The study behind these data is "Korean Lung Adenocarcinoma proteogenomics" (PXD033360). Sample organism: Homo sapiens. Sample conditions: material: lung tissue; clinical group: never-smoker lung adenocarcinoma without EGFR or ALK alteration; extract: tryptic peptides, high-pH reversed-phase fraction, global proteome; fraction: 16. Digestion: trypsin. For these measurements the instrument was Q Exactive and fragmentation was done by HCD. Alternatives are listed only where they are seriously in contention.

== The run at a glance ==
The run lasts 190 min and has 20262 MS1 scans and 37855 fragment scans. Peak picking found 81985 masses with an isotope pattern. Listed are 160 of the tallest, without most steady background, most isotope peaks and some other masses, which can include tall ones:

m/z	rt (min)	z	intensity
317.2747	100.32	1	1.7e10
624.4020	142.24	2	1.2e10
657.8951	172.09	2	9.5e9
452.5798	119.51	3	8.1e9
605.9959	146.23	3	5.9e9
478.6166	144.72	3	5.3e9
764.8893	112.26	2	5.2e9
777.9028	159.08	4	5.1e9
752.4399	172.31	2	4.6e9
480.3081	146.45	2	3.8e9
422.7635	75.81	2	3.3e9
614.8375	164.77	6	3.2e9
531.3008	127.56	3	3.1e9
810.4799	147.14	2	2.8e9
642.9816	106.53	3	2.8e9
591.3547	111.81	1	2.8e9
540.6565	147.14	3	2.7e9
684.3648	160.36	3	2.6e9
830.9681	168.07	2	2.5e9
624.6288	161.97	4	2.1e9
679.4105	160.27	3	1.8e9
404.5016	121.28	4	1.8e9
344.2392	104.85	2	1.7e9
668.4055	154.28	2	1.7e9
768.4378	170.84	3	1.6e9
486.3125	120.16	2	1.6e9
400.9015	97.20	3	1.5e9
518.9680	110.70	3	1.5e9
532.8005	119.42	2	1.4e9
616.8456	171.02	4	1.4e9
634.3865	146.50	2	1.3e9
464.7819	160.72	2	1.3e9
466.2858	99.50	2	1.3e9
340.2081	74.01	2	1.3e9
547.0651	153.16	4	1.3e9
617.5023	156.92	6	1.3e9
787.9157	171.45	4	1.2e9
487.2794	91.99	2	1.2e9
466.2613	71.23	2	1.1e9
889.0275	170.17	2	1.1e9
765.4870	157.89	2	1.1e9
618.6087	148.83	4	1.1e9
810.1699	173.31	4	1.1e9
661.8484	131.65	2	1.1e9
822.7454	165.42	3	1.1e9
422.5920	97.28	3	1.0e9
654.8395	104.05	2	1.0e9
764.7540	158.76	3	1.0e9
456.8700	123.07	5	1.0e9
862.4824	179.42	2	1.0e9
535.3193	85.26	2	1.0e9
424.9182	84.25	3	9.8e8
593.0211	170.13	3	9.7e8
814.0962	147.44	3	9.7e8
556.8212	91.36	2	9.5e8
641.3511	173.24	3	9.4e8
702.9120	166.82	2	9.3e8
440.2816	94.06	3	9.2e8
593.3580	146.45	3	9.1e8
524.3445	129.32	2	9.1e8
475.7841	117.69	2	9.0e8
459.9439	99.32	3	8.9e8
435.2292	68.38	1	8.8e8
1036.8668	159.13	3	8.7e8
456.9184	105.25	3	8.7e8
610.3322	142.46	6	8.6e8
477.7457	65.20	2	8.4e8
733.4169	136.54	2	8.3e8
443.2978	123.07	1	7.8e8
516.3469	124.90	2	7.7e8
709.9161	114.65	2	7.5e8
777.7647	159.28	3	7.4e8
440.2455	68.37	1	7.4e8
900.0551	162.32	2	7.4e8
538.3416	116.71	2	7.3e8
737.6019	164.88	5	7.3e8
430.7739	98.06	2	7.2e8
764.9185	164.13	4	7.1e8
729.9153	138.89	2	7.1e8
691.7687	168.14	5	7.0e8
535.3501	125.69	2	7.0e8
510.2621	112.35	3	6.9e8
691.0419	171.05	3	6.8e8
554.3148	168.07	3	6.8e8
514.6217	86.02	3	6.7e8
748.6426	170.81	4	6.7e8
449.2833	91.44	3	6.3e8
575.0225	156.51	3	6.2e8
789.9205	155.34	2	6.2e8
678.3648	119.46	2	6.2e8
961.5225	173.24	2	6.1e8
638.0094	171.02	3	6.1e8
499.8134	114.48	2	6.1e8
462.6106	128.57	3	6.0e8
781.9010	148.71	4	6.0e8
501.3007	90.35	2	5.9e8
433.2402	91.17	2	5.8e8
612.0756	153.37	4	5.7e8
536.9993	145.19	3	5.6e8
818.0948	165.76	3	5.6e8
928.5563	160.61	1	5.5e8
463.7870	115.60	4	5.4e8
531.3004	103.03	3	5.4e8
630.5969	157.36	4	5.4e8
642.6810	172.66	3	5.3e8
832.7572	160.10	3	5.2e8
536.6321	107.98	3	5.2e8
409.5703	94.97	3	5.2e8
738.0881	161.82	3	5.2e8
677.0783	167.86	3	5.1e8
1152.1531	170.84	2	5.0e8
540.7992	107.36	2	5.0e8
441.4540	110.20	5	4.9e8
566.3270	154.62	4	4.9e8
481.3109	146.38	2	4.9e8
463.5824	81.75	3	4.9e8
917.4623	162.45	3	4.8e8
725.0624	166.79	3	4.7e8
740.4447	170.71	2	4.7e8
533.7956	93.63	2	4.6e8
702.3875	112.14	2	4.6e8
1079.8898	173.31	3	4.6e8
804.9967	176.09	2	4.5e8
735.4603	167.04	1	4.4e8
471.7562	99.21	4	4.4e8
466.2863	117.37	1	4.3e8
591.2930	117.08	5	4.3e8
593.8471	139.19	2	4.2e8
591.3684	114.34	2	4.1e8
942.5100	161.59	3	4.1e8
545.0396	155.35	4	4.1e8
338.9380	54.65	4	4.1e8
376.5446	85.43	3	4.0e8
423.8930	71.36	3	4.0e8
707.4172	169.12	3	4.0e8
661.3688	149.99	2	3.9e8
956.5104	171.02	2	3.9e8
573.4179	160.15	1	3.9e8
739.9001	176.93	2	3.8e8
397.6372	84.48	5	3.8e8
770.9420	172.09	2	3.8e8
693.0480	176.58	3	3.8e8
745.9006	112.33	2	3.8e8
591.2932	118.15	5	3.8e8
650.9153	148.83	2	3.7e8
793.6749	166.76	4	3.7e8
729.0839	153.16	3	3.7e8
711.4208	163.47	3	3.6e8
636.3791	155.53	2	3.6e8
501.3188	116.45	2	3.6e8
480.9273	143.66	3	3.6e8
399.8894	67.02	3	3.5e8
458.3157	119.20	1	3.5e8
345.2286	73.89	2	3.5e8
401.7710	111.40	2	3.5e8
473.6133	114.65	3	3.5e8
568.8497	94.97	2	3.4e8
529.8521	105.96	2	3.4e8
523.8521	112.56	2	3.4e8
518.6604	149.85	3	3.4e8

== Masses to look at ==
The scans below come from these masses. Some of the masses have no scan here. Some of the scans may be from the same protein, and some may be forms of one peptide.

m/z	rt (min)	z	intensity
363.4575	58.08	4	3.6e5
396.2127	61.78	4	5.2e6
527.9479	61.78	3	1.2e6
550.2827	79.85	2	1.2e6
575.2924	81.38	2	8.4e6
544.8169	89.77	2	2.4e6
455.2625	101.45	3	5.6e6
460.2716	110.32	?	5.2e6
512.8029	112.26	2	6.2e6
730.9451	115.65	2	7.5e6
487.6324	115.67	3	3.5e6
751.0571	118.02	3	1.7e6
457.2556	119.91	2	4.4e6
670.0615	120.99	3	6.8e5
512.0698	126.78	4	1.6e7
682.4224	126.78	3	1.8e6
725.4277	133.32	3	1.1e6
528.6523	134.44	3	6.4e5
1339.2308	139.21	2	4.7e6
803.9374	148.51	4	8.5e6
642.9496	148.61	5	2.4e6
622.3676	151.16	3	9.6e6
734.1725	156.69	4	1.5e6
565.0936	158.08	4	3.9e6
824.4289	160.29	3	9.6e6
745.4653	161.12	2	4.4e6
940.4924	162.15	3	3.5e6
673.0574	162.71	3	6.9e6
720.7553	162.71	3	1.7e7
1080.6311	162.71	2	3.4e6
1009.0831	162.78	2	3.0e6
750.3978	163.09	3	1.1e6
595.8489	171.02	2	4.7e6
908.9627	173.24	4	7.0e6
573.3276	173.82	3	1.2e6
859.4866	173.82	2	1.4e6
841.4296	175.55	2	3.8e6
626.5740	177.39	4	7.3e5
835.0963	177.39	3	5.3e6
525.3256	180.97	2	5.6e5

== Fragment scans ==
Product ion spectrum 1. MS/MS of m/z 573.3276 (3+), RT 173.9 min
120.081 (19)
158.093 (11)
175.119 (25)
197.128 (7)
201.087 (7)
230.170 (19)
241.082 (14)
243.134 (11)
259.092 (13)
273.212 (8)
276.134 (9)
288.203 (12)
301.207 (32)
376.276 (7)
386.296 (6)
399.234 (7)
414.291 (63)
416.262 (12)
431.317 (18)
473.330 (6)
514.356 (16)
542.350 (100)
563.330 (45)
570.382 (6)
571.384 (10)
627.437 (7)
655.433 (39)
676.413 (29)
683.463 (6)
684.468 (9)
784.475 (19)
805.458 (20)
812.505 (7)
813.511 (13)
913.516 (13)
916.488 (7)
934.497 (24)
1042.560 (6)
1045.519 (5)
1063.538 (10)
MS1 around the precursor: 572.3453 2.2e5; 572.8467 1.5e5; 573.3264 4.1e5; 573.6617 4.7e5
Possible sequences:
- [+229.1629]-ALQLEEELFQLR, 0.99
Source protein: Coiled-coil domain-containing protein 88B (CCDC88B, A6NC98)
Fragment annotation: y1 (175.119), y2 (288.203), y3 (416.262), y4 (563.330), y5 (676.413), y6 (805.458), y7 (934.497), y8 (1063.538), b1 (301.207), b2 (414.291), b3 (542.350), b4 (655.433), b5 (784.475), b6 (913.516), b7 (1042.560), y1-NH3 (158.093), y3-NH3 (399.234), y7-H2O (916.488), a1 (273.212), a2 (386.296), a3 (514.356), a4 (627.437), internal-EE-H2O (241.082), internal-LE (243.134), internal-EE (259.092), internal-FQ (276.134), imm F (120.081), whole tag (230.170)

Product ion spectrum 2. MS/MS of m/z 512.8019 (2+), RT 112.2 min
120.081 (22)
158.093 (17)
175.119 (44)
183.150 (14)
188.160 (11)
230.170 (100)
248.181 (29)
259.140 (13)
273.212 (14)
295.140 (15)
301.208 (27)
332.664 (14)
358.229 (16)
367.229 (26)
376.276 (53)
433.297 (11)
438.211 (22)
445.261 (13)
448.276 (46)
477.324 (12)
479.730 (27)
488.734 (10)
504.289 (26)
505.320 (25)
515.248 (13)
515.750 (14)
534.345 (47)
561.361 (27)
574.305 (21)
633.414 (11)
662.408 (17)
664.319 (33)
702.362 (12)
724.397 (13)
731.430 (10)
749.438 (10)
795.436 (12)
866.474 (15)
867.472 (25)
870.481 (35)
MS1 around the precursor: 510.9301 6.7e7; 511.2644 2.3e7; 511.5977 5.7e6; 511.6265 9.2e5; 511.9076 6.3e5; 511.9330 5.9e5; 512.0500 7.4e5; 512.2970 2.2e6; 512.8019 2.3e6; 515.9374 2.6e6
Possible sequences:
- [+229.1629]-AFITSTR, 0.99
Source protein: Syntaxin-6 (STX6, O43752)
Fragment annotation: y1 (175.119), y6 (724.397), b1 (301.208), b2 (448.276), b3 (561.361), b4 (662.408), b5 (749.438), y1-NH3 (158.093), y2-NH3 (259.140), b5-H2O (731.430), a1 (273.212), p-NH3++ (504.289), imm F (120.081), whole tag (230.170)

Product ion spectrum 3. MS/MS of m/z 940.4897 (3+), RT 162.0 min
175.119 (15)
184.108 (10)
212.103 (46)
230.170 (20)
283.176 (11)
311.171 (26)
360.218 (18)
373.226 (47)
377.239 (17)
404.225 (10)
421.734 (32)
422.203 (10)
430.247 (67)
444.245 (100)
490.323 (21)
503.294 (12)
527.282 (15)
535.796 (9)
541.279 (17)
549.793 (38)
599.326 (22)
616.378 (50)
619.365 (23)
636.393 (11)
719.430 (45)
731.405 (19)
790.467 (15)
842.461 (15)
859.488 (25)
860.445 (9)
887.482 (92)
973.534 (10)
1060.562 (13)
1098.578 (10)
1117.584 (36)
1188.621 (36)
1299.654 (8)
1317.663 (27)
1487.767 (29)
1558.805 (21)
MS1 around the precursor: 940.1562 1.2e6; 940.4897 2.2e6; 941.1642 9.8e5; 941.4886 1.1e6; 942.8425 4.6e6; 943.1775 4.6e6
Possible sequences:
- [+229.1629]-FLEM[+15.9949]ANPNVAGLEAGSIEDIVTQR, 0.99
Source protein: Microtubule-actin cross-linking factor 1, isoforms 1/2/3/4/5 (MACF1, Q9UPN3)
Fragment annotation: y1 (175.119), y3 (404.225), y4 (503.294), y5 (616.378), y6 (731.405), y7 (860.445), y8 (973.534), y9 (1060.562), y10 (1117.584), y11 (1188.621), y12 (1317.663), y14 (1487.767), y15 (1558.805), b1 (377.239), b2 (490.323), b3 (619.365), y12-H2O (1299.654), b6-CH4SO (887.482), b8-CH4SO (1098.578), internal-PNV (311.171), whole tag (230.170)

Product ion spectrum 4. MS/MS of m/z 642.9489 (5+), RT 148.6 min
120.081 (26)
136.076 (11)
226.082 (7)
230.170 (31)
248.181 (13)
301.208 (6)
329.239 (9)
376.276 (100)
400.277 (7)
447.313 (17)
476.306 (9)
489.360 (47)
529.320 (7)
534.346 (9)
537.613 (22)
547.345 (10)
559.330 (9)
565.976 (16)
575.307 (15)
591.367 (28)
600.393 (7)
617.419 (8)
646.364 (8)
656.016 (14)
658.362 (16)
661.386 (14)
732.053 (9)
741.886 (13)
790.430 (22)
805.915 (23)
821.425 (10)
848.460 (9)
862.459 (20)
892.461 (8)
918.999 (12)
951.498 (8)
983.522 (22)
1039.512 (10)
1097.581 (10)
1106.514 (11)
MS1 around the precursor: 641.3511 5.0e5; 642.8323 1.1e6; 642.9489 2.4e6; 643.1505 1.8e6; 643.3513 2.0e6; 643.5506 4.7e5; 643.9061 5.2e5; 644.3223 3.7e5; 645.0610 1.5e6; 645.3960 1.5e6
Possible sequences:
- [+229.1629]-VFANEVNAHRDQIIELDQTGNQLK[+229.1629], 0.99
Source protein: Microtubule-actin cross-linking factor 1, isoforms 1/2/3/4/5 (MACF1, Q9UPN3)
Fragment annotation: y1 (376.276), y2 (489.360), y3 (617.419), b1 (329.239), b2 (476.306), b3 (547.345), b4 (661.386), b5 (790.430), b11++ (741.886), b12++ (805.915), b12+++ (537.613), b13++ (862.459), b13+++ (575.307), b14++ (918.999), b15++ (983.522), b15+++ (656.016), b17++ (1097.581), b17+++ (732.053), y3-NH3 (600.393), imm F (120.081), whole tag (230.170)

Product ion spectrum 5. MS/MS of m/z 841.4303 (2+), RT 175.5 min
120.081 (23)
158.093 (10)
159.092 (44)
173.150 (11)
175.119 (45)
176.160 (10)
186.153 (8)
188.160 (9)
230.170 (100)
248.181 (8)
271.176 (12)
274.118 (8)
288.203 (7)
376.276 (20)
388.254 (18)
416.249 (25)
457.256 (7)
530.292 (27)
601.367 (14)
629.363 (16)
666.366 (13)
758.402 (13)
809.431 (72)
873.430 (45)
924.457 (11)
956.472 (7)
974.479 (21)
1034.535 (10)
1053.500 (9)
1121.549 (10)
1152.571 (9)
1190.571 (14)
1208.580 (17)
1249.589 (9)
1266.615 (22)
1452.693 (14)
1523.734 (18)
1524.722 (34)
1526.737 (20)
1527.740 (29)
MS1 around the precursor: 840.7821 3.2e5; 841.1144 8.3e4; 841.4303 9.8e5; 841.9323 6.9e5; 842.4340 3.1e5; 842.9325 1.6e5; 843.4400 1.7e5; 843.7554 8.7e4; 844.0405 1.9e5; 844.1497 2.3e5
Possible sequences:
- [+229.1629]-WNVEDTFSWLR, 0.99
Source protein: mRNA (2'-O-methyladenosine-N(6)-)-methyltransferase (PCIF1, Q9H4Z3)
Fragment annotation: y1 (175.119), y2 (288.203), y6 (809.431), y7 (924.457), y8 (1053.500), y9 (1152.571), y10 (1266.615), b1 (416.249), b2 (530.292), b3 (629.363), b4 (758.402), b5 (873.430), b6 (974.479), b7 (1121.549), b8 (1208.580), y1-NH3 (158.093), y2-NH3 (271.176), y3-NH3 (457.256), y10-NH3 (1249.589), b6-H2O (956.472), b8-H2O (1190.571), a1 (388.254), a3 (601.367), internal-SW (274.118), imm F (120.081), imm W (159.092), whole tag (230.170)

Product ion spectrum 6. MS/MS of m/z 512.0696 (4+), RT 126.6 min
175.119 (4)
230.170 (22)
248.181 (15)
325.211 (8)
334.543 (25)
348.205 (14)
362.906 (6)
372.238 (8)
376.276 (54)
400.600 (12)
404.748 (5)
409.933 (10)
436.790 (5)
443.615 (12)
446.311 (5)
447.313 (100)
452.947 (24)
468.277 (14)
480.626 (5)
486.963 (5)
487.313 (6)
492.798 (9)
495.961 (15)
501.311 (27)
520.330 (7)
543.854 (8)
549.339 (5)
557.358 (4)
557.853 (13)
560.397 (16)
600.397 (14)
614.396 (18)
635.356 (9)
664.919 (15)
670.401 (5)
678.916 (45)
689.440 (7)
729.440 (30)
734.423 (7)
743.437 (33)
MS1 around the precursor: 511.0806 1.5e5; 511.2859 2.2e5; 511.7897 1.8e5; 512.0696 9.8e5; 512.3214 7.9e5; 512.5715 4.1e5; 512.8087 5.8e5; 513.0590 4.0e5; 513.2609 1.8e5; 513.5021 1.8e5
Possible sequences:
- [+229.1629]-K[+229.1629]REEILEEIAK[+229.1629], 0.99
Source protein: RNA-binding protein 47 (RBM47, A0AV96)
Fragment annotation: y1 (376.276), y2 (447.313), y3 (560.397), y4 (689.440), b3++ (436.790), b4++ (501.311), b4+++ (334.543), b5++ (557.853), b5+++ (372.238), b6++ (614.396), b6+++ (409.933), b7++ (678.916), b7+++ (452.947), b8++ (743.437), b8+++ (495.961), b4-NH3++ (492.798), b5-NH3++ (549.339), b7-NH3++ (670.401), whole tag (230.170)

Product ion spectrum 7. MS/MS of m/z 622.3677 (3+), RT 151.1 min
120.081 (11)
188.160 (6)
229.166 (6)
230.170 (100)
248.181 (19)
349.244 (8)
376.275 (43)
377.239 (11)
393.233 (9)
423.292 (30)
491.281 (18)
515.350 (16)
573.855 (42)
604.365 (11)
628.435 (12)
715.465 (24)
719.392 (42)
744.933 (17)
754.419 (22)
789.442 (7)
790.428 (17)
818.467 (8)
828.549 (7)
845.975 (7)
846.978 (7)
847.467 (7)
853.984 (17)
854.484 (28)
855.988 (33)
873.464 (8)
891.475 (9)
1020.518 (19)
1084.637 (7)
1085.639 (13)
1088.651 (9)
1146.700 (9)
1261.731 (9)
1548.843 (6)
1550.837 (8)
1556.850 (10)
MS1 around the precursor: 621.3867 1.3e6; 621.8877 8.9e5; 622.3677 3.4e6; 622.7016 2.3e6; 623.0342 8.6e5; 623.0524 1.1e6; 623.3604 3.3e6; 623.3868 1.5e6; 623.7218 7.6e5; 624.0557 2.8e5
Possible sequences:
- [+229.1629]-FNLDATELSIRK[+229.1629], 0.99
Source protein: Syntaxin-6 (STX6, O43752)
Fragment annotation: y1 (376.275), y5++ (423.292), y8 (1146.700), y8++ (573.855), y9 (1261.731), y11++ (744.933), b1 (377.239), b2 (491.281), b3 (604.365), b4 (719.392), b5 (790.428), b6 (891.475), b7 (1020.518), y2-NH3 (515.350), y3-NH3 (628.435), y4-NH3 (715.465), y5-NH3 (828.549), b6-H2O (873.464), a1 (349.244), imm F (120.081), whole tag (230.170)

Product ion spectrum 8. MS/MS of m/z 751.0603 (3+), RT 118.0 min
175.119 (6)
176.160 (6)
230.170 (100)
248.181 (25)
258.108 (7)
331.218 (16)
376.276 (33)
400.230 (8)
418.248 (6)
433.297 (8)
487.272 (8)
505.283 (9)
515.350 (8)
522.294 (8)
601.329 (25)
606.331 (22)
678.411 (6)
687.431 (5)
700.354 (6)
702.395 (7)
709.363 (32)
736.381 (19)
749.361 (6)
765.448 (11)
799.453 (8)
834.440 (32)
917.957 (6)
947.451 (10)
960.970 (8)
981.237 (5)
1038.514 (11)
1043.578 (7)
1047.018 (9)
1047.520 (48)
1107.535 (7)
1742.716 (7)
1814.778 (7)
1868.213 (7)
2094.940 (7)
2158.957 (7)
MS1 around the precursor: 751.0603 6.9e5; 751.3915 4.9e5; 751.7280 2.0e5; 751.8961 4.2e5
Possible sequences:
- [+229.1629]-TSSTLDSEGTFNSYRK[+229.1629], 0.99
Source protein: TBC1 domain family member 5 (TBC1D5, Q92609)
Fragment annotation: y1 (376.276), y6 (1043.578), y6++ (522.294), y8++ (601.329), y10++ (709.363), y15++ (960.970), b1 (331.218), b2 (418.248), b3 (505.283), b4 (606.331), b6 (834.440), b9 (1107.535), y2-NH3 (515.350), y3-NH3 (678.411), y4-NH3 (765.448), y10-H2O++ (700.354), b3-H2O (487.272), whole tag (230.170)

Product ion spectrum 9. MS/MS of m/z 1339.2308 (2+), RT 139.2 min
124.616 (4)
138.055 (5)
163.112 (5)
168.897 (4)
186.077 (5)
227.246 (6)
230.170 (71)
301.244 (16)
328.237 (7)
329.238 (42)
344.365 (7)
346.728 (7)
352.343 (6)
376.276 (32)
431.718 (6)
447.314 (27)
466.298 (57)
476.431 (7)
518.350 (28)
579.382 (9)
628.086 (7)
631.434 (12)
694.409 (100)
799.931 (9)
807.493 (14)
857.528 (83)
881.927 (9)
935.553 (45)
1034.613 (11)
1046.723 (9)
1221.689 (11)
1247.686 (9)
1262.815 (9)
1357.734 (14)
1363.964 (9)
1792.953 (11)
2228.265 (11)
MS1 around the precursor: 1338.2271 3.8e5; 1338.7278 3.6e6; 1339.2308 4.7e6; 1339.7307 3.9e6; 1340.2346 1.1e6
Possible sequences:
- [+229.1629]-VHLDIQVGEHANNYPEIAAK[+229.1629] at M+1, 0.99
Source protein: Transmembrane emp24 domain-containing protein 4 (TMED4, Q7Z7H5)
Fragment annotation: y1 (376.276), y2 (447.314), y3 (518.350), y4 (631.434), y6 (857.528), b1 (329.238), b2 (466.298), b3 (579.382), b4 (694.409), b5 (807.493), b6 (935.553), b7 (1034.613), b10 (1357.734), a1 (301.244), whole tag (230.170)

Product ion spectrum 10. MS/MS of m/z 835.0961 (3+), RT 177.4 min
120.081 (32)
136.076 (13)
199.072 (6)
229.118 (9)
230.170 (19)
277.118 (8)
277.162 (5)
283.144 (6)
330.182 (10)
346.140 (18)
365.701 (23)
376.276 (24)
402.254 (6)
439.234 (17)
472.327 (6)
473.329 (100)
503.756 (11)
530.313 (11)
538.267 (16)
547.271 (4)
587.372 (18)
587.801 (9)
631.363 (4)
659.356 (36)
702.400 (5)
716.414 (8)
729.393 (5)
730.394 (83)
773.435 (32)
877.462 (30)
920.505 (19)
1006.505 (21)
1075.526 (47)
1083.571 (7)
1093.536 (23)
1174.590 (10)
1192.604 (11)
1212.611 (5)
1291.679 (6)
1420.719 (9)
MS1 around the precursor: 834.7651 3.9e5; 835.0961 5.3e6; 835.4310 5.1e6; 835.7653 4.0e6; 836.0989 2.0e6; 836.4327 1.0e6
Possible sequences:
- [+229.1629]-TAQEAFESVVEYFGENPK[+229.1629], 0.99
Source protein: Formin-like protein 1 (FMNL1, O95466)
Fragment annotation: y1 (376.276), y2 (473.329), y3 (587.372), y4 (716.414), y5 (773.435), y6 (920.505), y7 (1083.571), y8 (1212.611), b2 (402.254), b3 (530.313), b4 (659.356), b5 (730.394), b6 (877.462), b7 (1006.505), b8 (1093.536), b9 (1192.604), b10 (1291.679), b11 (1420.719), b8-H2O (1075.526), b9-H2O (1174.590), a4 (631.363), a5 (702.400), internal-VE (229.118), internal-FE (277.118), imm F (120.081), imm Y (136.076), whole tag (230.170)

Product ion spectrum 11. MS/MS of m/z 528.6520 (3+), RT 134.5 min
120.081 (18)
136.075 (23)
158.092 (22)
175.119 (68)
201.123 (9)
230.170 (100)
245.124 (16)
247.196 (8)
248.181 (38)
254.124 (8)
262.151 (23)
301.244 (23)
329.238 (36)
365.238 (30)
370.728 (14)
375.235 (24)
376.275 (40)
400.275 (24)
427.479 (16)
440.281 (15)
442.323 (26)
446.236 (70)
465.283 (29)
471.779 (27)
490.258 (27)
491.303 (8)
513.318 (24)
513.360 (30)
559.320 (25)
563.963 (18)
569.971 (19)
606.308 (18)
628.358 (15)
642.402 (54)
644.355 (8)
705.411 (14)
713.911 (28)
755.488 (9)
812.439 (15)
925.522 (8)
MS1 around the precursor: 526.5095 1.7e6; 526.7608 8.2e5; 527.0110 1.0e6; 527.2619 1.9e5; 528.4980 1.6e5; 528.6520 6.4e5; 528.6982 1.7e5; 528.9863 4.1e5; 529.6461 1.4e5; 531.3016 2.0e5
Possible sequences:
- [+229.1629]-VLAELNRIPSSR, 0.99
Source protein: Ribosomal oxygenase 1 (RIOX1, Q9H6W3)
Fragment annotation: y1 (175.119), y2 (262.151), y4 (446.236), y5 (559.320), y8++ (471.779), y11++ (628.358), b1 (329.238), b2 (442.323), b3 (513.360), b4 (642.402), b5 (755.488), b7++ (513.318), y1-NH3 (158.092), y2-NH3 (245.124), y7-NH3 (812.439), y8-NH3 (925.522), a1 (301.244), whole tag (230.170)

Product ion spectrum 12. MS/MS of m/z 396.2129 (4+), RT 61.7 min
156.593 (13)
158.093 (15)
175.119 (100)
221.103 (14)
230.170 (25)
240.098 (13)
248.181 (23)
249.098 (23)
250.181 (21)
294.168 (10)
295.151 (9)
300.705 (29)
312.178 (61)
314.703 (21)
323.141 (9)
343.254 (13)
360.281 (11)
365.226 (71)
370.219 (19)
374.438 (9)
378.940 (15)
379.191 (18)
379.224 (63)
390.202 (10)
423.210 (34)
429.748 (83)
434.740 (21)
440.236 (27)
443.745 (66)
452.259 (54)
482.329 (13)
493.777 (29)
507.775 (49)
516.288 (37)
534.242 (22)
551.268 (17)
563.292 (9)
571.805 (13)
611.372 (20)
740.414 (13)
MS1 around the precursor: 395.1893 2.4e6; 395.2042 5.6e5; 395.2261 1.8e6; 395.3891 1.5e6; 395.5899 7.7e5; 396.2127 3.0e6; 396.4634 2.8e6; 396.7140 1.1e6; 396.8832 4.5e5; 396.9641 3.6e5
Possible sequences:
- [+229.1629]-LREEEQQQHR, 0.99
Source protein: Inner nuclear membrane protein Man1 (LEMD3, Q9Y2U8)
Fragment annotation: y1 (175.119), y2 (312.178), y2++ (156.593), y3 (440.236), b1 (343.254), b2++ (250.181), b3++ (314.703), b4++ (379.224), b5++ (443.745), b6++ (507.775), b7++ (571.805), y1-NH3 (158.093), y2-H2O (294.168), y2-NH3 (295.151), y3-NH3 (423.210), y4-NH3 (551.268), b2-NH3 (482.329), b3-NH3 (611.372), b4-NH3 (740.414), b4-H2O++ (370.219), b5-H2O++ (434.740), b7-NH3++ (563.292), whole tag (230.170)

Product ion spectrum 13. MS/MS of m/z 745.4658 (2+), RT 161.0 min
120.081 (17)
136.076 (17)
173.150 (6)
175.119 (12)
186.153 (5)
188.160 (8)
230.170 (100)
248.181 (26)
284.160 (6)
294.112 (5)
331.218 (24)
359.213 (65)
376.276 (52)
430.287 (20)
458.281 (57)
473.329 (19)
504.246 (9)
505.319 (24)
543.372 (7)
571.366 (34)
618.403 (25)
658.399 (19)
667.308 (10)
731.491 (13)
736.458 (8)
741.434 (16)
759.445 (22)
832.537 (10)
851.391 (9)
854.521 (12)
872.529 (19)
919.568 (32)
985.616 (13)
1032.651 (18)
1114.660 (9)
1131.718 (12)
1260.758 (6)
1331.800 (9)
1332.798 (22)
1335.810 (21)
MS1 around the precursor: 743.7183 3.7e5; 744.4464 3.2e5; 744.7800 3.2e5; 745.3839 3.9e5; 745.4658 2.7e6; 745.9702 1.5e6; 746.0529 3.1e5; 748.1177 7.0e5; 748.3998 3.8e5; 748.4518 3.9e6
Possible sequences:
- [+229.1629]-EVISTLLEK[+229.1629], 0.99
Source protein: Unconventional myosin-IXb (MYO9B, Q13459)
Fragment annotation: y1 (376.276), y2 (505.319), y3 (618.403), y4 (731.491), y5 (832.537), y6 (919.568), y7 (1032.651), y8 (1131.718), b1 (359.213), b2 (458.281), b3 (571.366), b4 (658.399), b5 (759.445), b6 (872.529), b7 (985.616), b8 (1114.660), b5-H2O (741.434), b6-H2O (854.521), a1 (331.218), a2 (430.287), a3 (543.372), p-H2O++ (736.458), whole tag (230.170)

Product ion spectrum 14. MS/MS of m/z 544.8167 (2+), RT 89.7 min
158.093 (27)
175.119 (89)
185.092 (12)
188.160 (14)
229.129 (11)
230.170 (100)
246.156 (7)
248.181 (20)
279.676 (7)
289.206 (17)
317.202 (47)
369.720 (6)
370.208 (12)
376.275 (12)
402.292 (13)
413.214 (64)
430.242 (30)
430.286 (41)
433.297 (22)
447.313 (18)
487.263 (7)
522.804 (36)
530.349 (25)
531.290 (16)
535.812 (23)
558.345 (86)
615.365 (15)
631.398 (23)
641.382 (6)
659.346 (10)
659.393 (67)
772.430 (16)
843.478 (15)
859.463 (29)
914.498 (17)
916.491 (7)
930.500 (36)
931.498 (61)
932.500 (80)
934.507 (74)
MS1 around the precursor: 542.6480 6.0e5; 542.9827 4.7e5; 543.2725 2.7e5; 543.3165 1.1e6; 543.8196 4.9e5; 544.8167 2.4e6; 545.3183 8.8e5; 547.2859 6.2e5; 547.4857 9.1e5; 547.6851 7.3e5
Possible sequences:
- [+229.1629]-SLQTPSAR, 0.99
Source protein: Ribosomal oxygenase 1 (RIOX1, Q9H6W3)
Fragment annotation: y1 (175.119), y2 (246.156), y4 (430.242), y5 (531.290), y6 (659.346), y7 (772.430), b1 (317.202), b2 (430.286), b3 (558.345), b4 (659.393), b6 (843.478), y1-NH3 (158.093), y2-NH3 (229.129), y4-NH3 (413.214), b4-H2O (641.382), a1 (289.206), a2 (402.292), a3 (530.349), a4 (631.398), p-H2O++ (535.812), internal-PS (185.092), whole tag (230.170)

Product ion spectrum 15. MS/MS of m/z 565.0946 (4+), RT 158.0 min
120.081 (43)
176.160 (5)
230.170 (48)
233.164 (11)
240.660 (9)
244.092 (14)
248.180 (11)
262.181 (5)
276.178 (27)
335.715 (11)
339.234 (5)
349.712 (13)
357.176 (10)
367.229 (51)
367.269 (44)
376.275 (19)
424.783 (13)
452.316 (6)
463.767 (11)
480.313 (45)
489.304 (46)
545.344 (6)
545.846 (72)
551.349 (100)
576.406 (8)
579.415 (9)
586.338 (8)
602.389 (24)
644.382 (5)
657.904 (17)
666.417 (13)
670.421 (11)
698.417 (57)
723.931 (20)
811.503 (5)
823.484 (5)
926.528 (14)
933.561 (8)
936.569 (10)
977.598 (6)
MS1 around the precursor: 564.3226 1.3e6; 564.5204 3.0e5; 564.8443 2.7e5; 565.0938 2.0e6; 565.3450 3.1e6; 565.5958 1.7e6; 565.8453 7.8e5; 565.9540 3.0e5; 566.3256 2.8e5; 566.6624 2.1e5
Possible sequences:
- [+229.1629]-HLAFIDQLIEDK[+229.1629]K[+229.1629], 0.99
Source protein: Centrosomal protein of 131 kDa (CEP131, Q9UPN4)
Fragment annotation: y1 (376.275), y2++ (367.269), y3++ (424.783), y4 (977.598), y4++ (489.304), y5++ (545.846), y6++ (602.389), y7++ (666.417), y8++ (723.931), b1 (367.229), b2 (480.313), b2++ (240.660), b3 (551.349), b3++ (276.178), b4 (698.417), b4++ (349.712), b5 (811.503), b6 (926.528), b6++ (463.767), y7-NH3++ (657.904), a1 (339.234), a2 (452.316), a4 (670.421), internal-DQ (244.092), internal-IDQ (357.176), imm F (120.081), whole tag (230.170)

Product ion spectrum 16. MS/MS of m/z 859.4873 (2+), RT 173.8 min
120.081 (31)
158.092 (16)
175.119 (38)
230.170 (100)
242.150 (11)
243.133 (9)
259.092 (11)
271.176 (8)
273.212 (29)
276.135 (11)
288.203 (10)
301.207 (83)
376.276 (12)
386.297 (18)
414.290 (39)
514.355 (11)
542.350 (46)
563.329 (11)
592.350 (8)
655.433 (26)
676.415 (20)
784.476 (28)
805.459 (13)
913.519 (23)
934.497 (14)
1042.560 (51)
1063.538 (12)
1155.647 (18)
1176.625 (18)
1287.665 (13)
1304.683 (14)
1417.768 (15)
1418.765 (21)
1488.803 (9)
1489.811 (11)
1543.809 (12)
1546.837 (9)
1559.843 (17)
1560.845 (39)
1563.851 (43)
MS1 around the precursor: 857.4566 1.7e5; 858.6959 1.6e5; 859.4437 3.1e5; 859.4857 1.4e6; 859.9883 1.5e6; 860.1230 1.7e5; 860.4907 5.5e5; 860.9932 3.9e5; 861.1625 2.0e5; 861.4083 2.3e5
Same neutral mass as scan 1, in a different charge state and at about the same time. The peaks in common include that scan's b7, y1, y2, y4, y5, y6, y7 and y8.
Possible sequences:
- [+229.1629]-ALQLEEELFQLR, 0.99
Source protein: Coiled-coil domain-containing protein 88B (CCDC88B, A6NC98)
Fragment annotation: y1 (175.119), y2 (288.203), y4 (563.329), y5 (676.415), y6 (805.459), y7 (934.497), y8 (1063.538), y9 (1176.625), y10 (1304.683), y11 (1417.768), b1 (301.207), b2 (414.290), b3 (542.350), b4 (655.433), b5 (784.476), b6 (913.519), b7 (1042.560), b8 (1155.647), y1-NH3 (158.092), y2-NH3 (271.176), y10-NH3 (1287.665), a1 (273.212), a2 (386.297), a3 (514.355), internal-LQ (242.150), internal-LE (243.133), internal-EE (259.092), internal-FQ (276.135), imm F (120.081), whole tag (230.170), y11 iso1 (1418.765)

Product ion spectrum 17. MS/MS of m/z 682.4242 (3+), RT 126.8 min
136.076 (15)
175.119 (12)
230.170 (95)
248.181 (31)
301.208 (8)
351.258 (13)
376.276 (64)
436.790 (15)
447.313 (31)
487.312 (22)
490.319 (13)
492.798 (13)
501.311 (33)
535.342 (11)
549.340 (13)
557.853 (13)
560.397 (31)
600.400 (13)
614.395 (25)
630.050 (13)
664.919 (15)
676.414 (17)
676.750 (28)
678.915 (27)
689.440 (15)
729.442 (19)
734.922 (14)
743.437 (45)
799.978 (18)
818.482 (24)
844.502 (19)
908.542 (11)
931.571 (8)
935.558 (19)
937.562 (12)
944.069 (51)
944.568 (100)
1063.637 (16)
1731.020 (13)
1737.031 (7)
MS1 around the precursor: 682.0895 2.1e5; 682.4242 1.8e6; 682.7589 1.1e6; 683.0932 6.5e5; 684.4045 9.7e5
Same neutral mass as scan 6, in a different charge state and at about the same time. The peaks in common include scan 6's b5++, b6++, b7++, b8++, y1, y2, y3 and y4.
Possible sequences:
- [+229.1629]-K[+229.1629]REEILEEIAK[+229.1629], 0.99
Source protein: RNA-binding protein 47 (RBM47, A0AV96)
Fragment annotation: y1 (376.276), y2 (447.313), y3 (560.397), y4 (689.440), y5 (818.482), y6 (931.571), b3++ (436.790), b4++ (501.311), b5++ (557.853), b6++ (614.395), b7++ (678.915), b8++ (743.437), b9++ (799.978), b4-NH3++ (492.798), b5-NH3++ (549.340), b8-NH3++ (734.922), p-H2O+++ (676.414), p-NH3+++ (676.750), whole tag (230.170)

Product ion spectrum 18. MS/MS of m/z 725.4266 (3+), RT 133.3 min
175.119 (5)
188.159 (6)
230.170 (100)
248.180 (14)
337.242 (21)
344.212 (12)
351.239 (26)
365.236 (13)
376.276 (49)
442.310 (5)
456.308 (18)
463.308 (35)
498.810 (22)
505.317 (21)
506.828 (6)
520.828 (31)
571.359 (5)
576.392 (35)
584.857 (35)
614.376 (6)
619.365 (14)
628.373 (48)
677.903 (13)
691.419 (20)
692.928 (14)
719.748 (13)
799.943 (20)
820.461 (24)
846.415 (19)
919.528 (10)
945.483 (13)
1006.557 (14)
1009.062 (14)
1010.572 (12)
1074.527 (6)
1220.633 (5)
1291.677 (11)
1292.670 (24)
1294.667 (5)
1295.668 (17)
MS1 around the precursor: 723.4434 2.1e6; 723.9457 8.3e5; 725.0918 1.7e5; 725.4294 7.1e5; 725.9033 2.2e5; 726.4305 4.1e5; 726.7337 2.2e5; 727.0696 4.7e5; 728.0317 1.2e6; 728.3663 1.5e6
Possible sequences:
- [+229.1629]-NK[+229.1629]PLEQSVEDLSK[+229.1629], 0.99
Source protein: Formin-like protein 1 (FMNL1, O95466)
Fragment annotation: y1 (376.276), y2 (463.308), y3 (576.392), y4 (691.419), y5 (820.461), y6 (919.528), y7 (1006.557), b1 (344.212), b2++ (351.239), b4++ (456.308), b5++ (520.828), b6++ (584.857), b7++ (628.373), b8++ (677.903), b10++ (799.943), b7-H2O++ (619.365), p-NH3+++ (719.748), whole tag (230.170)

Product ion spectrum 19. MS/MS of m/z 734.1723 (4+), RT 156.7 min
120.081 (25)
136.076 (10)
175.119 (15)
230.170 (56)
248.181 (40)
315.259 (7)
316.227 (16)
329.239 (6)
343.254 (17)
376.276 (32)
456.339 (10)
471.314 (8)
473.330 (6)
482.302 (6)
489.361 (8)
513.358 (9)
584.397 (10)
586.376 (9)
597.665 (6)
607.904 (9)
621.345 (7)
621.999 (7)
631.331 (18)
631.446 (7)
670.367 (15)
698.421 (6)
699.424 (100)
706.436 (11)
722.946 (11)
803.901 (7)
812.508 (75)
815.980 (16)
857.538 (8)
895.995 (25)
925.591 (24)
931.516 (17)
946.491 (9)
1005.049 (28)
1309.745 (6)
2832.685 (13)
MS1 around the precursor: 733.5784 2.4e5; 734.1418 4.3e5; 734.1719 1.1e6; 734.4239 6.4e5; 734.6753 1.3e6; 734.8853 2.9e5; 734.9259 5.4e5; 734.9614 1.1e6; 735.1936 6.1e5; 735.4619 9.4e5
Possible sequences:
- [+229.1629]-ILGADLIFAC[+57.0215]GETEK[+229.1629]PEVRK[+229.1629], 0.99
Source protein: Microtubule-actin cross-linking factor 1, isoforms 1/2/3/4/5 (MACF1, Q9UPN3)
Fragment annotation: y1 (376.276), y3 (631.446), y3++ (316.227), y5 (857.538), y6++ (607.904), y8++ (722.946), y8+++ (482.302), y10++ (815.980), y11++ (895.995), y11+++ (597.665), y12++ (931.516), y12+++ (621.345), y13++ (1005.049), y13+++ (670.367), b1 (343.254), b2 (456.339), b3 (513.358), b4 (584.397), b5 (699.424), b6 (812.508), b7 (925.591), a1 (315.259), imm F (120.081), whole tag (230.170)

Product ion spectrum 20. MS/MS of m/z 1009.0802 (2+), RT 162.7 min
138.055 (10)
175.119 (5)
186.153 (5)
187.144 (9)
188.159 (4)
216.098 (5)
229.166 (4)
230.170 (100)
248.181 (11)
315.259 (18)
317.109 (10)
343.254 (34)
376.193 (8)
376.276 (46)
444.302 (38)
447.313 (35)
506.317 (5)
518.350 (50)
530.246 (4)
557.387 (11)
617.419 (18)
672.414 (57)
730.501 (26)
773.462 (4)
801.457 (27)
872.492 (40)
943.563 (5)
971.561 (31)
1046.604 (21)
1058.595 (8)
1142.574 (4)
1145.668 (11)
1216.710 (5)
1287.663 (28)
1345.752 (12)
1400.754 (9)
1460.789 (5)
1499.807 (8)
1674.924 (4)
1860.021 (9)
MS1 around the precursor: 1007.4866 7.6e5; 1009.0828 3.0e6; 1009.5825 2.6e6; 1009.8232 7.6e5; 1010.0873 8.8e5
Possible sequences:
- [+229.1629]-LTIDEAVSNDLVAAK[+229.1629], 0.99
Source protein: Microtubule-actin cross-linking factor 1, isoforms 1/2/3/4/5 (MACF1, Q9UPN3)
Fragment annotation: y1 (376.276), y2 (447.313), y3 (518.350), y4 (617.419), y5 (730.501), y8 (1046.604), y9 (1145.668), y10 (1216.710), y11 (1345.752), y12 (1460.789), y14 (1674.924), b1 (343.254), b2 (444.302), b3 (557.387), b4 (672.414), b5 (801.457), b6 (872.492), b7 (971.561), b8 (1058.595), b10 (1287.663), b11 (1400.754), b12 (1499.807), a1 (315.259), a5 (773.462), a7 (943.563), internal-SND (317.109), whole tag (230.170)

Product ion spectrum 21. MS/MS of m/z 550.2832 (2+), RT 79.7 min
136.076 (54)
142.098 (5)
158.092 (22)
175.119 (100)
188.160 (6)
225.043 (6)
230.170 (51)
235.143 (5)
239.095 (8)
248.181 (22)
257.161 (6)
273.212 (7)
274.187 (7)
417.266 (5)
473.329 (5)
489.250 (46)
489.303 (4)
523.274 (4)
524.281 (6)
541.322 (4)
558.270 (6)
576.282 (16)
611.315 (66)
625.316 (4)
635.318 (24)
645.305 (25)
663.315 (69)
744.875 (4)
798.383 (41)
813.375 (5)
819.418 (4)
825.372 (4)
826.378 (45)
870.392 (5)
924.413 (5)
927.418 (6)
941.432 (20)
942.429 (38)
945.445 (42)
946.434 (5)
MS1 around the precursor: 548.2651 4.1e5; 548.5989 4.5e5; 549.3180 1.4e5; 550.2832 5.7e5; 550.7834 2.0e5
Possible sequences:
- [+229.1629]-GSDSSYVR, 0.99
Source protein: Unconventional myosin-IXb (MYO9B, Q13459)
Fragment annotation: y1 (175.119), y2 (274.187), y4 (524.281), y5 (611.315), y7 (813.375), b3 (489.250), b4 (576.282), b5 (663.315), b6 (826.378), y1-NH3 (158.092), y2-NH3 (257.161), b4-H2O (558.270), b5-H2O (645.305), a5 (635.318), a6 (798.383), imm Y (136.076), whole tag (230.170)

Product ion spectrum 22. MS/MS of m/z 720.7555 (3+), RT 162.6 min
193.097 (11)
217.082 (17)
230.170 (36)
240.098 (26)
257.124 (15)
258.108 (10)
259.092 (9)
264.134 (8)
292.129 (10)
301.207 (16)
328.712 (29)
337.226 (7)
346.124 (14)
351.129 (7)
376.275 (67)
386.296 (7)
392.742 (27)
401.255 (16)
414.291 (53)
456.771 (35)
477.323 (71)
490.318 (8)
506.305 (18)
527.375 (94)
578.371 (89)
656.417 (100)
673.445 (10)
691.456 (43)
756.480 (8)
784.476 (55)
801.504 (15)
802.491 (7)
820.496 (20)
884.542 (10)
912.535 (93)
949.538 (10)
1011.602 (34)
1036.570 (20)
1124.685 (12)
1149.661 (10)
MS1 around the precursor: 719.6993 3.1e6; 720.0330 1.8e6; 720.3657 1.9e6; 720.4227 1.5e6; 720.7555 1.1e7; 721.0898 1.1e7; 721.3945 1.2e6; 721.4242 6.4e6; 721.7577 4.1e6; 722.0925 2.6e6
Possible sequences:
- [+229.1629]-AILEQQVLSEELTTK[+229.1629], 0.99
Source protein: Microtubule-actin cross-linking factor 1, isoforms 1/2/3/4/5 (MACF1, Q9UPN3)
Fragment annotation: y1 (376.275), y2 (477.323), y3 (578.371), y4 (691.456), y5 (820.496), y6 (949.538), y7 (1036.570), y8 (1149.661), b1 (301.207), b2 (414.291), b3 (527.375), b4 (656.417), b5 (784.476), b6 (912.535), b7 (1011.602), b8 (1124.685), y4-H2O (673.445), y4-H2O++ (337.226), y5-H2O (802.491), a2 (386.296), a5 (756.480), a6 (884.542), internal-SE (217.082), internal-EQ-H2O (240.098), internal-QQ (257.124), internal-EQ (258.108), internal-EE (259.092), internal-SEE (346.124), whole tag (230.170)

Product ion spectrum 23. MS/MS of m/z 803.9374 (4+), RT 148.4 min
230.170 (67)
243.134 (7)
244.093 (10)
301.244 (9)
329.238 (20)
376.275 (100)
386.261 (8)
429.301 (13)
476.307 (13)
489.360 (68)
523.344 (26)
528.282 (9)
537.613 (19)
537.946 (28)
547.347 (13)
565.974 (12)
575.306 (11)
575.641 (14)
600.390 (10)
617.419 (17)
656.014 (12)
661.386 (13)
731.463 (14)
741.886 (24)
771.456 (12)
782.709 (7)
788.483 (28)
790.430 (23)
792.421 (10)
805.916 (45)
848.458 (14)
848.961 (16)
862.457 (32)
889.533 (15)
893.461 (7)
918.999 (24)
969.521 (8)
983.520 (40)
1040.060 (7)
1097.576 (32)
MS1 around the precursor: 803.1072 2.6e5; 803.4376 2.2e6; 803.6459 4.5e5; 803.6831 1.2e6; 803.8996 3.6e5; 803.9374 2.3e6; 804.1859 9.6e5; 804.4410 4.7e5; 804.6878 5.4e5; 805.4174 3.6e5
Possible sequences:
- [+229.1629]-VFANEVNAHRDQIIELDQTGNQLK[+229.1629] at M+2, 0.98
Source protein: Microtubule-actin cross-linking factor 1, isoforms 1/2/3/4/5 (MACF1, Q9UPN3)
Fragment annotation: y1 (376.275), y2 (489.360), y3 (617.419), y4 (731.463), y5 (788.483), y6 (889.533), b1 (329.238), b2 (476.307), b3 (547.347), b4 (661.386), b5 (790.430), b11++ (741.886), b12++ (805.916), b12+++ (537.613), b13++ (862.457), b13+++ (575.306), b14++ (918.999), b15++ (983.520), b15+++ (656.014), b16++ (1040.060), b17++ (1097.576), y3-NH3 (600.390), y5-NH3 (771.456), a1 (301.244), internal-IE (243.134), internal-NE (244.093), whole tag (230.170), b12+++ iso1 (537.946), b13+++ iso1 (575.641)

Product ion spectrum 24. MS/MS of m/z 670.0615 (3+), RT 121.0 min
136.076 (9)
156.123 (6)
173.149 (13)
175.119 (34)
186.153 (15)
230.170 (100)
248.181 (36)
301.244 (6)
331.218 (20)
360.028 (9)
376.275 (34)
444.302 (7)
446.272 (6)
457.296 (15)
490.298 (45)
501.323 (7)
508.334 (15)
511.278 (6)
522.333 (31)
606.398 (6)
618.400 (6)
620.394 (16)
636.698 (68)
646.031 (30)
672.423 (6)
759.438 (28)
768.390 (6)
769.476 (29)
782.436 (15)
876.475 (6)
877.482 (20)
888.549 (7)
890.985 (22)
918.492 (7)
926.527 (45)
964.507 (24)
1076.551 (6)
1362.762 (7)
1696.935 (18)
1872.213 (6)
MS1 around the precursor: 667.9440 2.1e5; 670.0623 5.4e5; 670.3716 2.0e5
Possible sequences:
- [+229.1629]-TLGGK[+229.1629]QPVYDTTIR at M+1, 0.99
Source protein: Microtubule-actin cross-linking factor 1, isoforms 1/2/3/4/5 (MACF1, Q9UPN3)
Fragment annotation: y1 (175.119), y4 (490.298), y6 (768.390), y8 (964.507), y12++ (782.436), b1 (331.218), b2 (444.302), b3 (501.323), b6++ (522.333), b8++ (620.394), b10++ (759.438), imm Y (136.076), whole tag (230.170)

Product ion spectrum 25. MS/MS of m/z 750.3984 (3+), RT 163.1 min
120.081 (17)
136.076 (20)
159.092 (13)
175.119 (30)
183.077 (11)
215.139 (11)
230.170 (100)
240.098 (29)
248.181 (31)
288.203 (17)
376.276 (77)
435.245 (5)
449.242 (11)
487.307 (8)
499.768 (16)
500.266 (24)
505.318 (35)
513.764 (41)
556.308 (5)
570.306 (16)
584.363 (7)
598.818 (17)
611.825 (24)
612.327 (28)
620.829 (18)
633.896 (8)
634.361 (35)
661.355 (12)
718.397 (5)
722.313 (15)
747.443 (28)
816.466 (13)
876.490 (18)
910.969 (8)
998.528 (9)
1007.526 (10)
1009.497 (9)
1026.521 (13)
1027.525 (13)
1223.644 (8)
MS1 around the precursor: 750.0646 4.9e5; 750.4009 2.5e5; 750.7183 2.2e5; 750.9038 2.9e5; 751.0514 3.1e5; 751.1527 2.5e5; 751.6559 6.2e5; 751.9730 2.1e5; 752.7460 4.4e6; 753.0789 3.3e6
Possible sequences:
- [+229.1629]-RNYFSELTMELEEK[+229.1629] at M+2, 0.99
Source protein: Microtubule-actin cross-linking factor 1, isoforms 1/2/3/4/5 (MACF1, Q9UPN3)
Fragment annotation: y1 (376.276), y2 (505.318), y3 (634.361), y4 (747.443), y5 (876.490), y6 (1007.526), b5++ (449.242), b6 (1026.521), b6++ (513.764), b7++ (570.306), b8++ (620.829), y2-H2O (487.307), b6-NH3 (1009.497), b8-H2O++ (611.825), a6 (998.528), internal-LT (215.139), imm F (120.081), imm Y (136.076), whole tag (230.170), b8-H2O++ iso1 (612.327), b6 iso1 (1027.525)

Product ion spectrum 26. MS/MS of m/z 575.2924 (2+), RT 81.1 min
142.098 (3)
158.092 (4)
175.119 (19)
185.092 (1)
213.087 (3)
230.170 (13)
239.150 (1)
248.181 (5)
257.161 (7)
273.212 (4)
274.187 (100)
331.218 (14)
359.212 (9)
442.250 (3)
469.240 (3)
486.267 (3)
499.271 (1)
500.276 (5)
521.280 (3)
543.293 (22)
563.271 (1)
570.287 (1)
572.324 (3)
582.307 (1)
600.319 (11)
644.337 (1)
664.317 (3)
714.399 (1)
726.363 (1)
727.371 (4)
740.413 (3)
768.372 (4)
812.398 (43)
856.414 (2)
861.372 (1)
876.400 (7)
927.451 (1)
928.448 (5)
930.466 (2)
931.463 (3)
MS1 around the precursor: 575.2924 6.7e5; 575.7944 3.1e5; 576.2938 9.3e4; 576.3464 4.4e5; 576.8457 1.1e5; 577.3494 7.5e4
Possible sequences:
- [+229.1629]-EM[+15.9949]GTPDVR, 0.99
Source protein: Large ribosomal subunit protein eL31 (RPL31, P62899)
Fragment annotation: y1 (175.119), y2 (274.187), y4 (486.267), y6 (644.337), b1 (359.212), b3 (563.271), b4 (664.317), b6 (876.400), y1-NH3 (158.092), y2-NH3 (257.161), y4-NH3 (469.240), y5-NH3 (570.287), y7-CH4SO (727.371), b2-CH4SO (442.250), b3-CH4SO (499.271), b4-CH4SO (600.319), b6-CH4SO (812.398), a1 (331.218), p-CH4SO++ (543.293), internal-PD-CO (185.092), internal-PD (213.087), whole tag (230.170)

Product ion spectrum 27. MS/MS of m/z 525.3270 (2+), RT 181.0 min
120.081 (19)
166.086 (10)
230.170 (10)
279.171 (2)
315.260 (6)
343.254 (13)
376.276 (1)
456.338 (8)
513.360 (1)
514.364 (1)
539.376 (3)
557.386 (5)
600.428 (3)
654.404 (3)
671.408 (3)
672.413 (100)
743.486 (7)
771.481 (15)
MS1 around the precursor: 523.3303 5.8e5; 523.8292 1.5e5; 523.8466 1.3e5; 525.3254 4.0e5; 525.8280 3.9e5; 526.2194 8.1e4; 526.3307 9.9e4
Possible sequences:
- [+229.1629]-ILTDVLF, 0.99
Source protein: TBC1 domain family member 5 (TBC1D5, Q92609)
Fragment annotation: y1 (166.086), y2 (279.171), b1 (343.254), b2 (456.338), b3 (557.386), b4 (672.413), b5 (771.481), b3-H2O (539.376), b4-H2O (654.404), a1 (315.260), a5 (743.486), imm F (120.081), whole tag (230.170)

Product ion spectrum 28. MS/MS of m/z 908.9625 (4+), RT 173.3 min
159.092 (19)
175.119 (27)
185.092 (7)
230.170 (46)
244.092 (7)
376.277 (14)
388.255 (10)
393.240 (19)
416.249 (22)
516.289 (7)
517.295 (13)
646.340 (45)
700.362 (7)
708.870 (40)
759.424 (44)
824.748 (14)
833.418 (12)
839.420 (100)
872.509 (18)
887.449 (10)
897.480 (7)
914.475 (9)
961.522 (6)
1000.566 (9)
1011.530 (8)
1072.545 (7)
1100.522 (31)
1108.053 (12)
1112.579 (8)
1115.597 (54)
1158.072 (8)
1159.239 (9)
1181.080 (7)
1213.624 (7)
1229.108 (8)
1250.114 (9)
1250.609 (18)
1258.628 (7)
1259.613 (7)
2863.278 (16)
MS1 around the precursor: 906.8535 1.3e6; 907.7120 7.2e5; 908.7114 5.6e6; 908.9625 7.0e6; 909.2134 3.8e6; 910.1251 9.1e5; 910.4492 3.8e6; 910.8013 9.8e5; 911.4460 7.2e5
Possible sequences:
- [+229.1629]-WTELLQDPSTATREEIDWTTNELRNNLR at M+2, 0.90
Source protein: Syntaxin-6 (STX6, O43752)
Fragment annotation: y1 (175.119), y4 (516.289), y6++ (393.240), y11++ (708.870), y14++ (887.449), y21++ (1258.628), y21+++ (839.420), y27+++ (1072.545), b1 (416.249), b2 (517.295), b3 (646.340), b4 (759.424), b5 (872.509), b6 (1000.566), b7 (1115.597), b17++ (1108.053), y8-NH3 (1011.530), y9-NH3 (1112.579), y10-NH3 (1213.624), y11-NH3++ (700.362), y19-NH3++ (1158.072), y21-NH3++ (1250.114), a1 (388.255), internal-PS (185.092), internal-QD (244.092), imm W (159.092), whole tag (230.170), y21-NH3++ iso1 (1250.609)

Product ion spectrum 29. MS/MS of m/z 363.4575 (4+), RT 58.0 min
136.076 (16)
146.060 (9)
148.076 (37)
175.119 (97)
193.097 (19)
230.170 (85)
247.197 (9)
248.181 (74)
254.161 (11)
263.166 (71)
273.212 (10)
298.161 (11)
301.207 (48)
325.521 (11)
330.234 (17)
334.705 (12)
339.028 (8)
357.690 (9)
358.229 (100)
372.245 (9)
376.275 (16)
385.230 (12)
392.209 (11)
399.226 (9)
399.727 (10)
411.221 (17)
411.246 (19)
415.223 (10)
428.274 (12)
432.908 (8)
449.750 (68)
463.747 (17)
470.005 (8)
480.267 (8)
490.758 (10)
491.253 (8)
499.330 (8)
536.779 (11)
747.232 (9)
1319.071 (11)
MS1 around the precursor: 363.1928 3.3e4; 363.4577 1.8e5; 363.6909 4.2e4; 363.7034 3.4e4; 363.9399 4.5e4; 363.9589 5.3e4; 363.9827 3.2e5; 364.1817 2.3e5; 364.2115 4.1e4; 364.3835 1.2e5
Possible sequences:
- [+229.1629]-AGPGREEPPRR, 0.95
Source protein: MLX-interacting protein (MLXIP, Q9HAP2)
Fragment annotation: y1 (175.119), y3 (428.274), y4++ (263.166), y6++ (392.209), b1 (301.207), b2 (358.229), b5++ (334.705), b6++ (399.226), b7++ (463.747), y3-NH3 (411.246), a1 (273.212), a2 (330.234), internal-PR (254.161), whole tag (230.170)

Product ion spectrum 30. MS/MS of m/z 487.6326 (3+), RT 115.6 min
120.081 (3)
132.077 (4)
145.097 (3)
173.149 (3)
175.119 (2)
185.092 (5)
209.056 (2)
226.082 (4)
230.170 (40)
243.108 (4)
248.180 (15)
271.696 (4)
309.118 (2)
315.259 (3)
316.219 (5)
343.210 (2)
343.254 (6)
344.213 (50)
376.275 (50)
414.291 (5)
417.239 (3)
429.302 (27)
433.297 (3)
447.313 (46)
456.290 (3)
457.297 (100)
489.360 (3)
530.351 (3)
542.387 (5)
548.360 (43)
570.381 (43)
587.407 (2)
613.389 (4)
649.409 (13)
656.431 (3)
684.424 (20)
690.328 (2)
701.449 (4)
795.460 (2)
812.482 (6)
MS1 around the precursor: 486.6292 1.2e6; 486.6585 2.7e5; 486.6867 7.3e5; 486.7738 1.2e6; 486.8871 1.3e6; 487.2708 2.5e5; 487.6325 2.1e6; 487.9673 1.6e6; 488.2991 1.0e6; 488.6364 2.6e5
Possible sequences:
- [+229.1629]-NLINQTTAK[+229.1629], 0.99
Source protein: Brefeldin A-inhibited guanine nucleotide-exchange protein 2 (ARFGEF2, Q9Y6D5) (or a close relative)
Fragment annotation: y1 (376.275), y2 (447.313), y3 (548.360), y4 (649.409), b1 (344.213), b2 (457.297), b3 (570.381), b4 (684.424), b5 (812.482), y3-H2O (530.351), b5-NH3 (795.460), a1 (316.219), a2 (429.302), a3 (542.387), a4 (656.431), internal-NQ (243.108), whole tag (230.170)

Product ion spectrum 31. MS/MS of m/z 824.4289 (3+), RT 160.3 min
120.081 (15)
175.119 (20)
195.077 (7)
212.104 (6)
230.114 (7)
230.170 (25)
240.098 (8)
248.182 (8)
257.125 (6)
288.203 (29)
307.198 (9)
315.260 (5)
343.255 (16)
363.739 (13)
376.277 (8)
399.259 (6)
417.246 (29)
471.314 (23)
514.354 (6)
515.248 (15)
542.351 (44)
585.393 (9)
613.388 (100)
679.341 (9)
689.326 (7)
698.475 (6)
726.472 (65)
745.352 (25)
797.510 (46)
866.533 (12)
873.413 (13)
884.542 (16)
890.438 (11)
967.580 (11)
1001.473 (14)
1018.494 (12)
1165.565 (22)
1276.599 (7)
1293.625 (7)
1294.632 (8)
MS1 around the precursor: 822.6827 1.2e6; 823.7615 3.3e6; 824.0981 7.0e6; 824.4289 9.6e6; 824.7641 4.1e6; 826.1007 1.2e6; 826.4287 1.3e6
Possible sequences:
- [+229.1629]-LQAALASTQQFQQM[+15.9949]FDELR at M+1, 0.98
Source protein: Microtubule-actin cross-linking factor 1, isoforms 1/2/3/4/5 (MACF1, Q9UPN3)
Fragment annotation: y1 (175.119), y2 (288.203), y3 (417.246), y5 (679.341), b1 (343.255), b2 (471.314), b3 (542.351), b4 (613.388), b5 (726.472), b6 (797.510), b7 (884.542), y4-NH3 (515.248), y7-CH4SO (890.438), y8-CH4SO (1018.494), y9-CH4SO (1165.565), y10-CH4SO (1293.625), b7-H2O (866.533), b8-H2O (967.580), a1 (315.260), a3 (514.354), a4 (585.393), a5 (698.475), internal-TQ-H2O (212.104), internal-TQ (230.114), internal-QQ (257.125), imm F (120.081), whole tag (230.170), y10-CH4SO iso1 (1294.632)

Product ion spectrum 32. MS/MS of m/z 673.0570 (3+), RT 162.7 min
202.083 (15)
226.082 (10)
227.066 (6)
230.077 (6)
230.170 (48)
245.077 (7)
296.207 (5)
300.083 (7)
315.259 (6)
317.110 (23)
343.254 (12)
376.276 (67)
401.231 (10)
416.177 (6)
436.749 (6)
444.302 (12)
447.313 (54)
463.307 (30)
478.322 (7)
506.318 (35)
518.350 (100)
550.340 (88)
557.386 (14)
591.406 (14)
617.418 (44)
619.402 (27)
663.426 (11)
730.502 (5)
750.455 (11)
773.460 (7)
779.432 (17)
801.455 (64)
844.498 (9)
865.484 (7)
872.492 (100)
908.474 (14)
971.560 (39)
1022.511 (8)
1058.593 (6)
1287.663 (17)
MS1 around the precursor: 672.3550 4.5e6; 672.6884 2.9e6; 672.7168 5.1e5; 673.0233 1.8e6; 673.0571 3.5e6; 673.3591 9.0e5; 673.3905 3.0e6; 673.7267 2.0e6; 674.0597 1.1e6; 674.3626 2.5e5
Same neutral mass as scan 20, at another charge and at about the same time. The peaks in common include that scan's b7, b8, b10, y1, y2, y3, y4 and y5.
Possible sequences:
- [+229.1629]-LTIDEAVSNDLVAAK[+229.1629], 0.99
Source protein: Microtubule-actin cross-linking factor 1, isoforms 1/2/3/4/5 (MACF1, Q9UPN3)
Fragment annotation: y1 (376.276), y2 (447.313), y3 (518.350), y4 (617.418), y5 (730.502), b1 (343.254), b2 (444.302), b3 (557.386), b5 (801.455), b6 (872.492), b7 (971.560), b8 (1058.593), b10 (1287.663), a1 (315.259), a5 (773.460), a6 (844.498), internal-SN (202.083), internal-DE-H2O (227.066), internal-ND (230.077), internal-DE (245.077), internal-SND (317.110), internal-VSND (416.177), whole tag (230.170)

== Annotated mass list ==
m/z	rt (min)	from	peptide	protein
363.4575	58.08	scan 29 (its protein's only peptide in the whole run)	[+229.1629]-AGPGREEPPRR	MLXIP (rests on one peptide)
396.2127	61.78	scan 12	[+229.1629]-LREEEQQQHR	LEMD3
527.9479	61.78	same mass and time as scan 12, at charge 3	[+229.1629]-LREEEQQQHR	LEMD3
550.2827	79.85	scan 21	[+229.1629]-GSDSSYVR	MYO9B
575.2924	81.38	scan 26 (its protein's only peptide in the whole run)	[+229.1629]-EM[+15.9949]GTPDVR	RPL31 (rests on one peptide)
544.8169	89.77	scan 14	[+229.1629]-SLQTPSAR	RIOX1
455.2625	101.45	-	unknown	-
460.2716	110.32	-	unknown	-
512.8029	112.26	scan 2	[+229.1629]-AFITSTR	STX6
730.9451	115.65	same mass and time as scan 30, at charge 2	[+229.1629]-NLINQTTAK[+229.1629]	ARFGEF2 (or a close relative)
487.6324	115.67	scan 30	[+229.1629]-NLINQTTAK[+229.1629]	ARFGEF2 (or a close relative)
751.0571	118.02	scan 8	[+229.1629]-TSSTLDSEGTFNSYRK[+229.1629]	TBC1D5
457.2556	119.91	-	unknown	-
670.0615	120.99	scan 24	[+229.1629]-TLGGK[+229.1629]QPVYDTTIR at M+1	MACF1
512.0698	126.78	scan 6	[+229.1629]-K[+229.1629]REEILEEIAK[+229.1629]	RBM47
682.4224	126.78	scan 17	[+229.1629]-K[+229.1629]REEILEEIAK[+229.1629]	RBM47
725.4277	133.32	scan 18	[+229.1629]-NK[+229.1629]PLEQSVEDLSK[+229.1629]	FMNL1
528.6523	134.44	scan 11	[+229.1629]-VLAELNRIPSSR	RIOX1
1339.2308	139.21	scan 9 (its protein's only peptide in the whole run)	[+229.1629]-VHLDIQVGEHANNYPEIAAK[+229.1629] at M+1	TMED4 (rests on one peptide)
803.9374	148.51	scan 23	[+229.1629]-VFANEVNAHRDQIIELDQTGNQLK[+229.1629] at M+2	MACF1
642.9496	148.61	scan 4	[+229.1629]-VFANEVNAHRDQIIELDQTGNQLK[+229.1629]	MACF1
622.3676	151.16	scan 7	[+229.1629]-FNLDATELSIRK[+229.1629]	STX6
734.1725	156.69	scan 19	[+229.1629]-ILGADLIFAC[+57.0215]GETEK[+229.1629]PEVRK[+229.1629]	MACF1
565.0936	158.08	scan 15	[+229.1629]-HLAFIDQLIEDK[+229.1629]K[+229.1629]	CEP131
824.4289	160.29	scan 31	[+229.1629]-LQAALASTQQFQQM[+15.9949]FDELR at M+1	MACF1
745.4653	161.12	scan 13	[+229.1629]-EVISTLLEK[+229.1629]	MYO9B
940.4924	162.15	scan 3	[+229.1629]-FLEM[+15.9949]ANPNVAGLEAGSIEDIVTQR	MACF1
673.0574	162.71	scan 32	[+229.1629]-LTIDEAVSNDLVAAK[+229.1629]	MACF1
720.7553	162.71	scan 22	[+229.1629]-AILEQQVLSEELTTK[+229.1629]	MACF1
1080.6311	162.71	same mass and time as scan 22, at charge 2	[+229.1629]-AILEQQVLSEELTTK[+229.1629]	MACF1
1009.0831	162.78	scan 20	[+229.1629]-LTIDEAVSNDLVAAK[+229.1629]	MACF1
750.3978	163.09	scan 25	[+229.1629]-RNYFSELTMELEEK[+229.1629] at M+2	MACF1
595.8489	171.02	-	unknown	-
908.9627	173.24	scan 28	[+229.1629]-WTELLQDPSTATREEIDWTTNELRNNLR at M+2	STX6
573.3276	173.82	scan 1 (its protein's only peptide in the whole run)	[+229.1629]-ALQLEEELFQLR	CCDC88B (rests on one peptide)
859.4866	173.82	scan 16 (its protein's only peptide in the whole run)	[+229.1629]-ALQLEEELFQLR	CCDC88B (rests on one peptide)
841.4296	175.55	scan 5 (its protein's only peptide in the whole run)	[+229.1629]-WNVEDTFSWLR	PCIF1 (rests on one peptide)
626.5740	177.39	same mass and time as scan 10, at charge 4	[+229.1629]-TAQEAFESVVEYFGENPK[+229.1629]	FMNL1
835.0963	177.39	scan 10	[+229.1629]-TAQEAFESVVEYFGENPK[+229.1629]	FMNL1
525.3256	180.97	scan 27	[+229.1629]-ILTDVLF	TBC1D5

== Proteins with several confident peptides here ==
- Scans 2, 7 and 28: 3 peptides of Syntaxin-6 (STX6, O43752). These scans cover residues 28-55 and 78-96 of its 255 residues.
- Scans 3, 4, 19, 20, 22, 23, 24, 25, 31 and 32: 8 peptides of Microtubule-actin cross-linking factor 1, isoforms 1/2/3/4/5 (MACF1, Q9UPN3). These scans cover residues 719-732, 1463-1477, 1827-1841, 3244-3267, 4793-4811, 6066-6085, 6487-6510 and 6600-6613 of its 7388 residues.
- Scans 8 and 27: 2 peptides of TBC1 domain family member 5 (TBC1D5, Q92609). These scans cover residues 42-57 and 185-191 of its 795 residues.
- Scans 10 and 18: 2 peptides of Formin-like protein 1 (FMNL1, O95466). These scans cover residues 178-190 and 962-979 of its 1100 residues.
- Scans 11 and 14: 2 peptides of Ribosomal oxygenase 1 (RIOX1, Q9H6W3). These scans cover residues 114-121 and 188-199 of its 641 residues.
- Scans 13 and 21: 2 peptides of Unconventional myosin-IXb (MYO9B, Q13459). These scans cover residues 665-672 and 915-923 of its 2157 residues.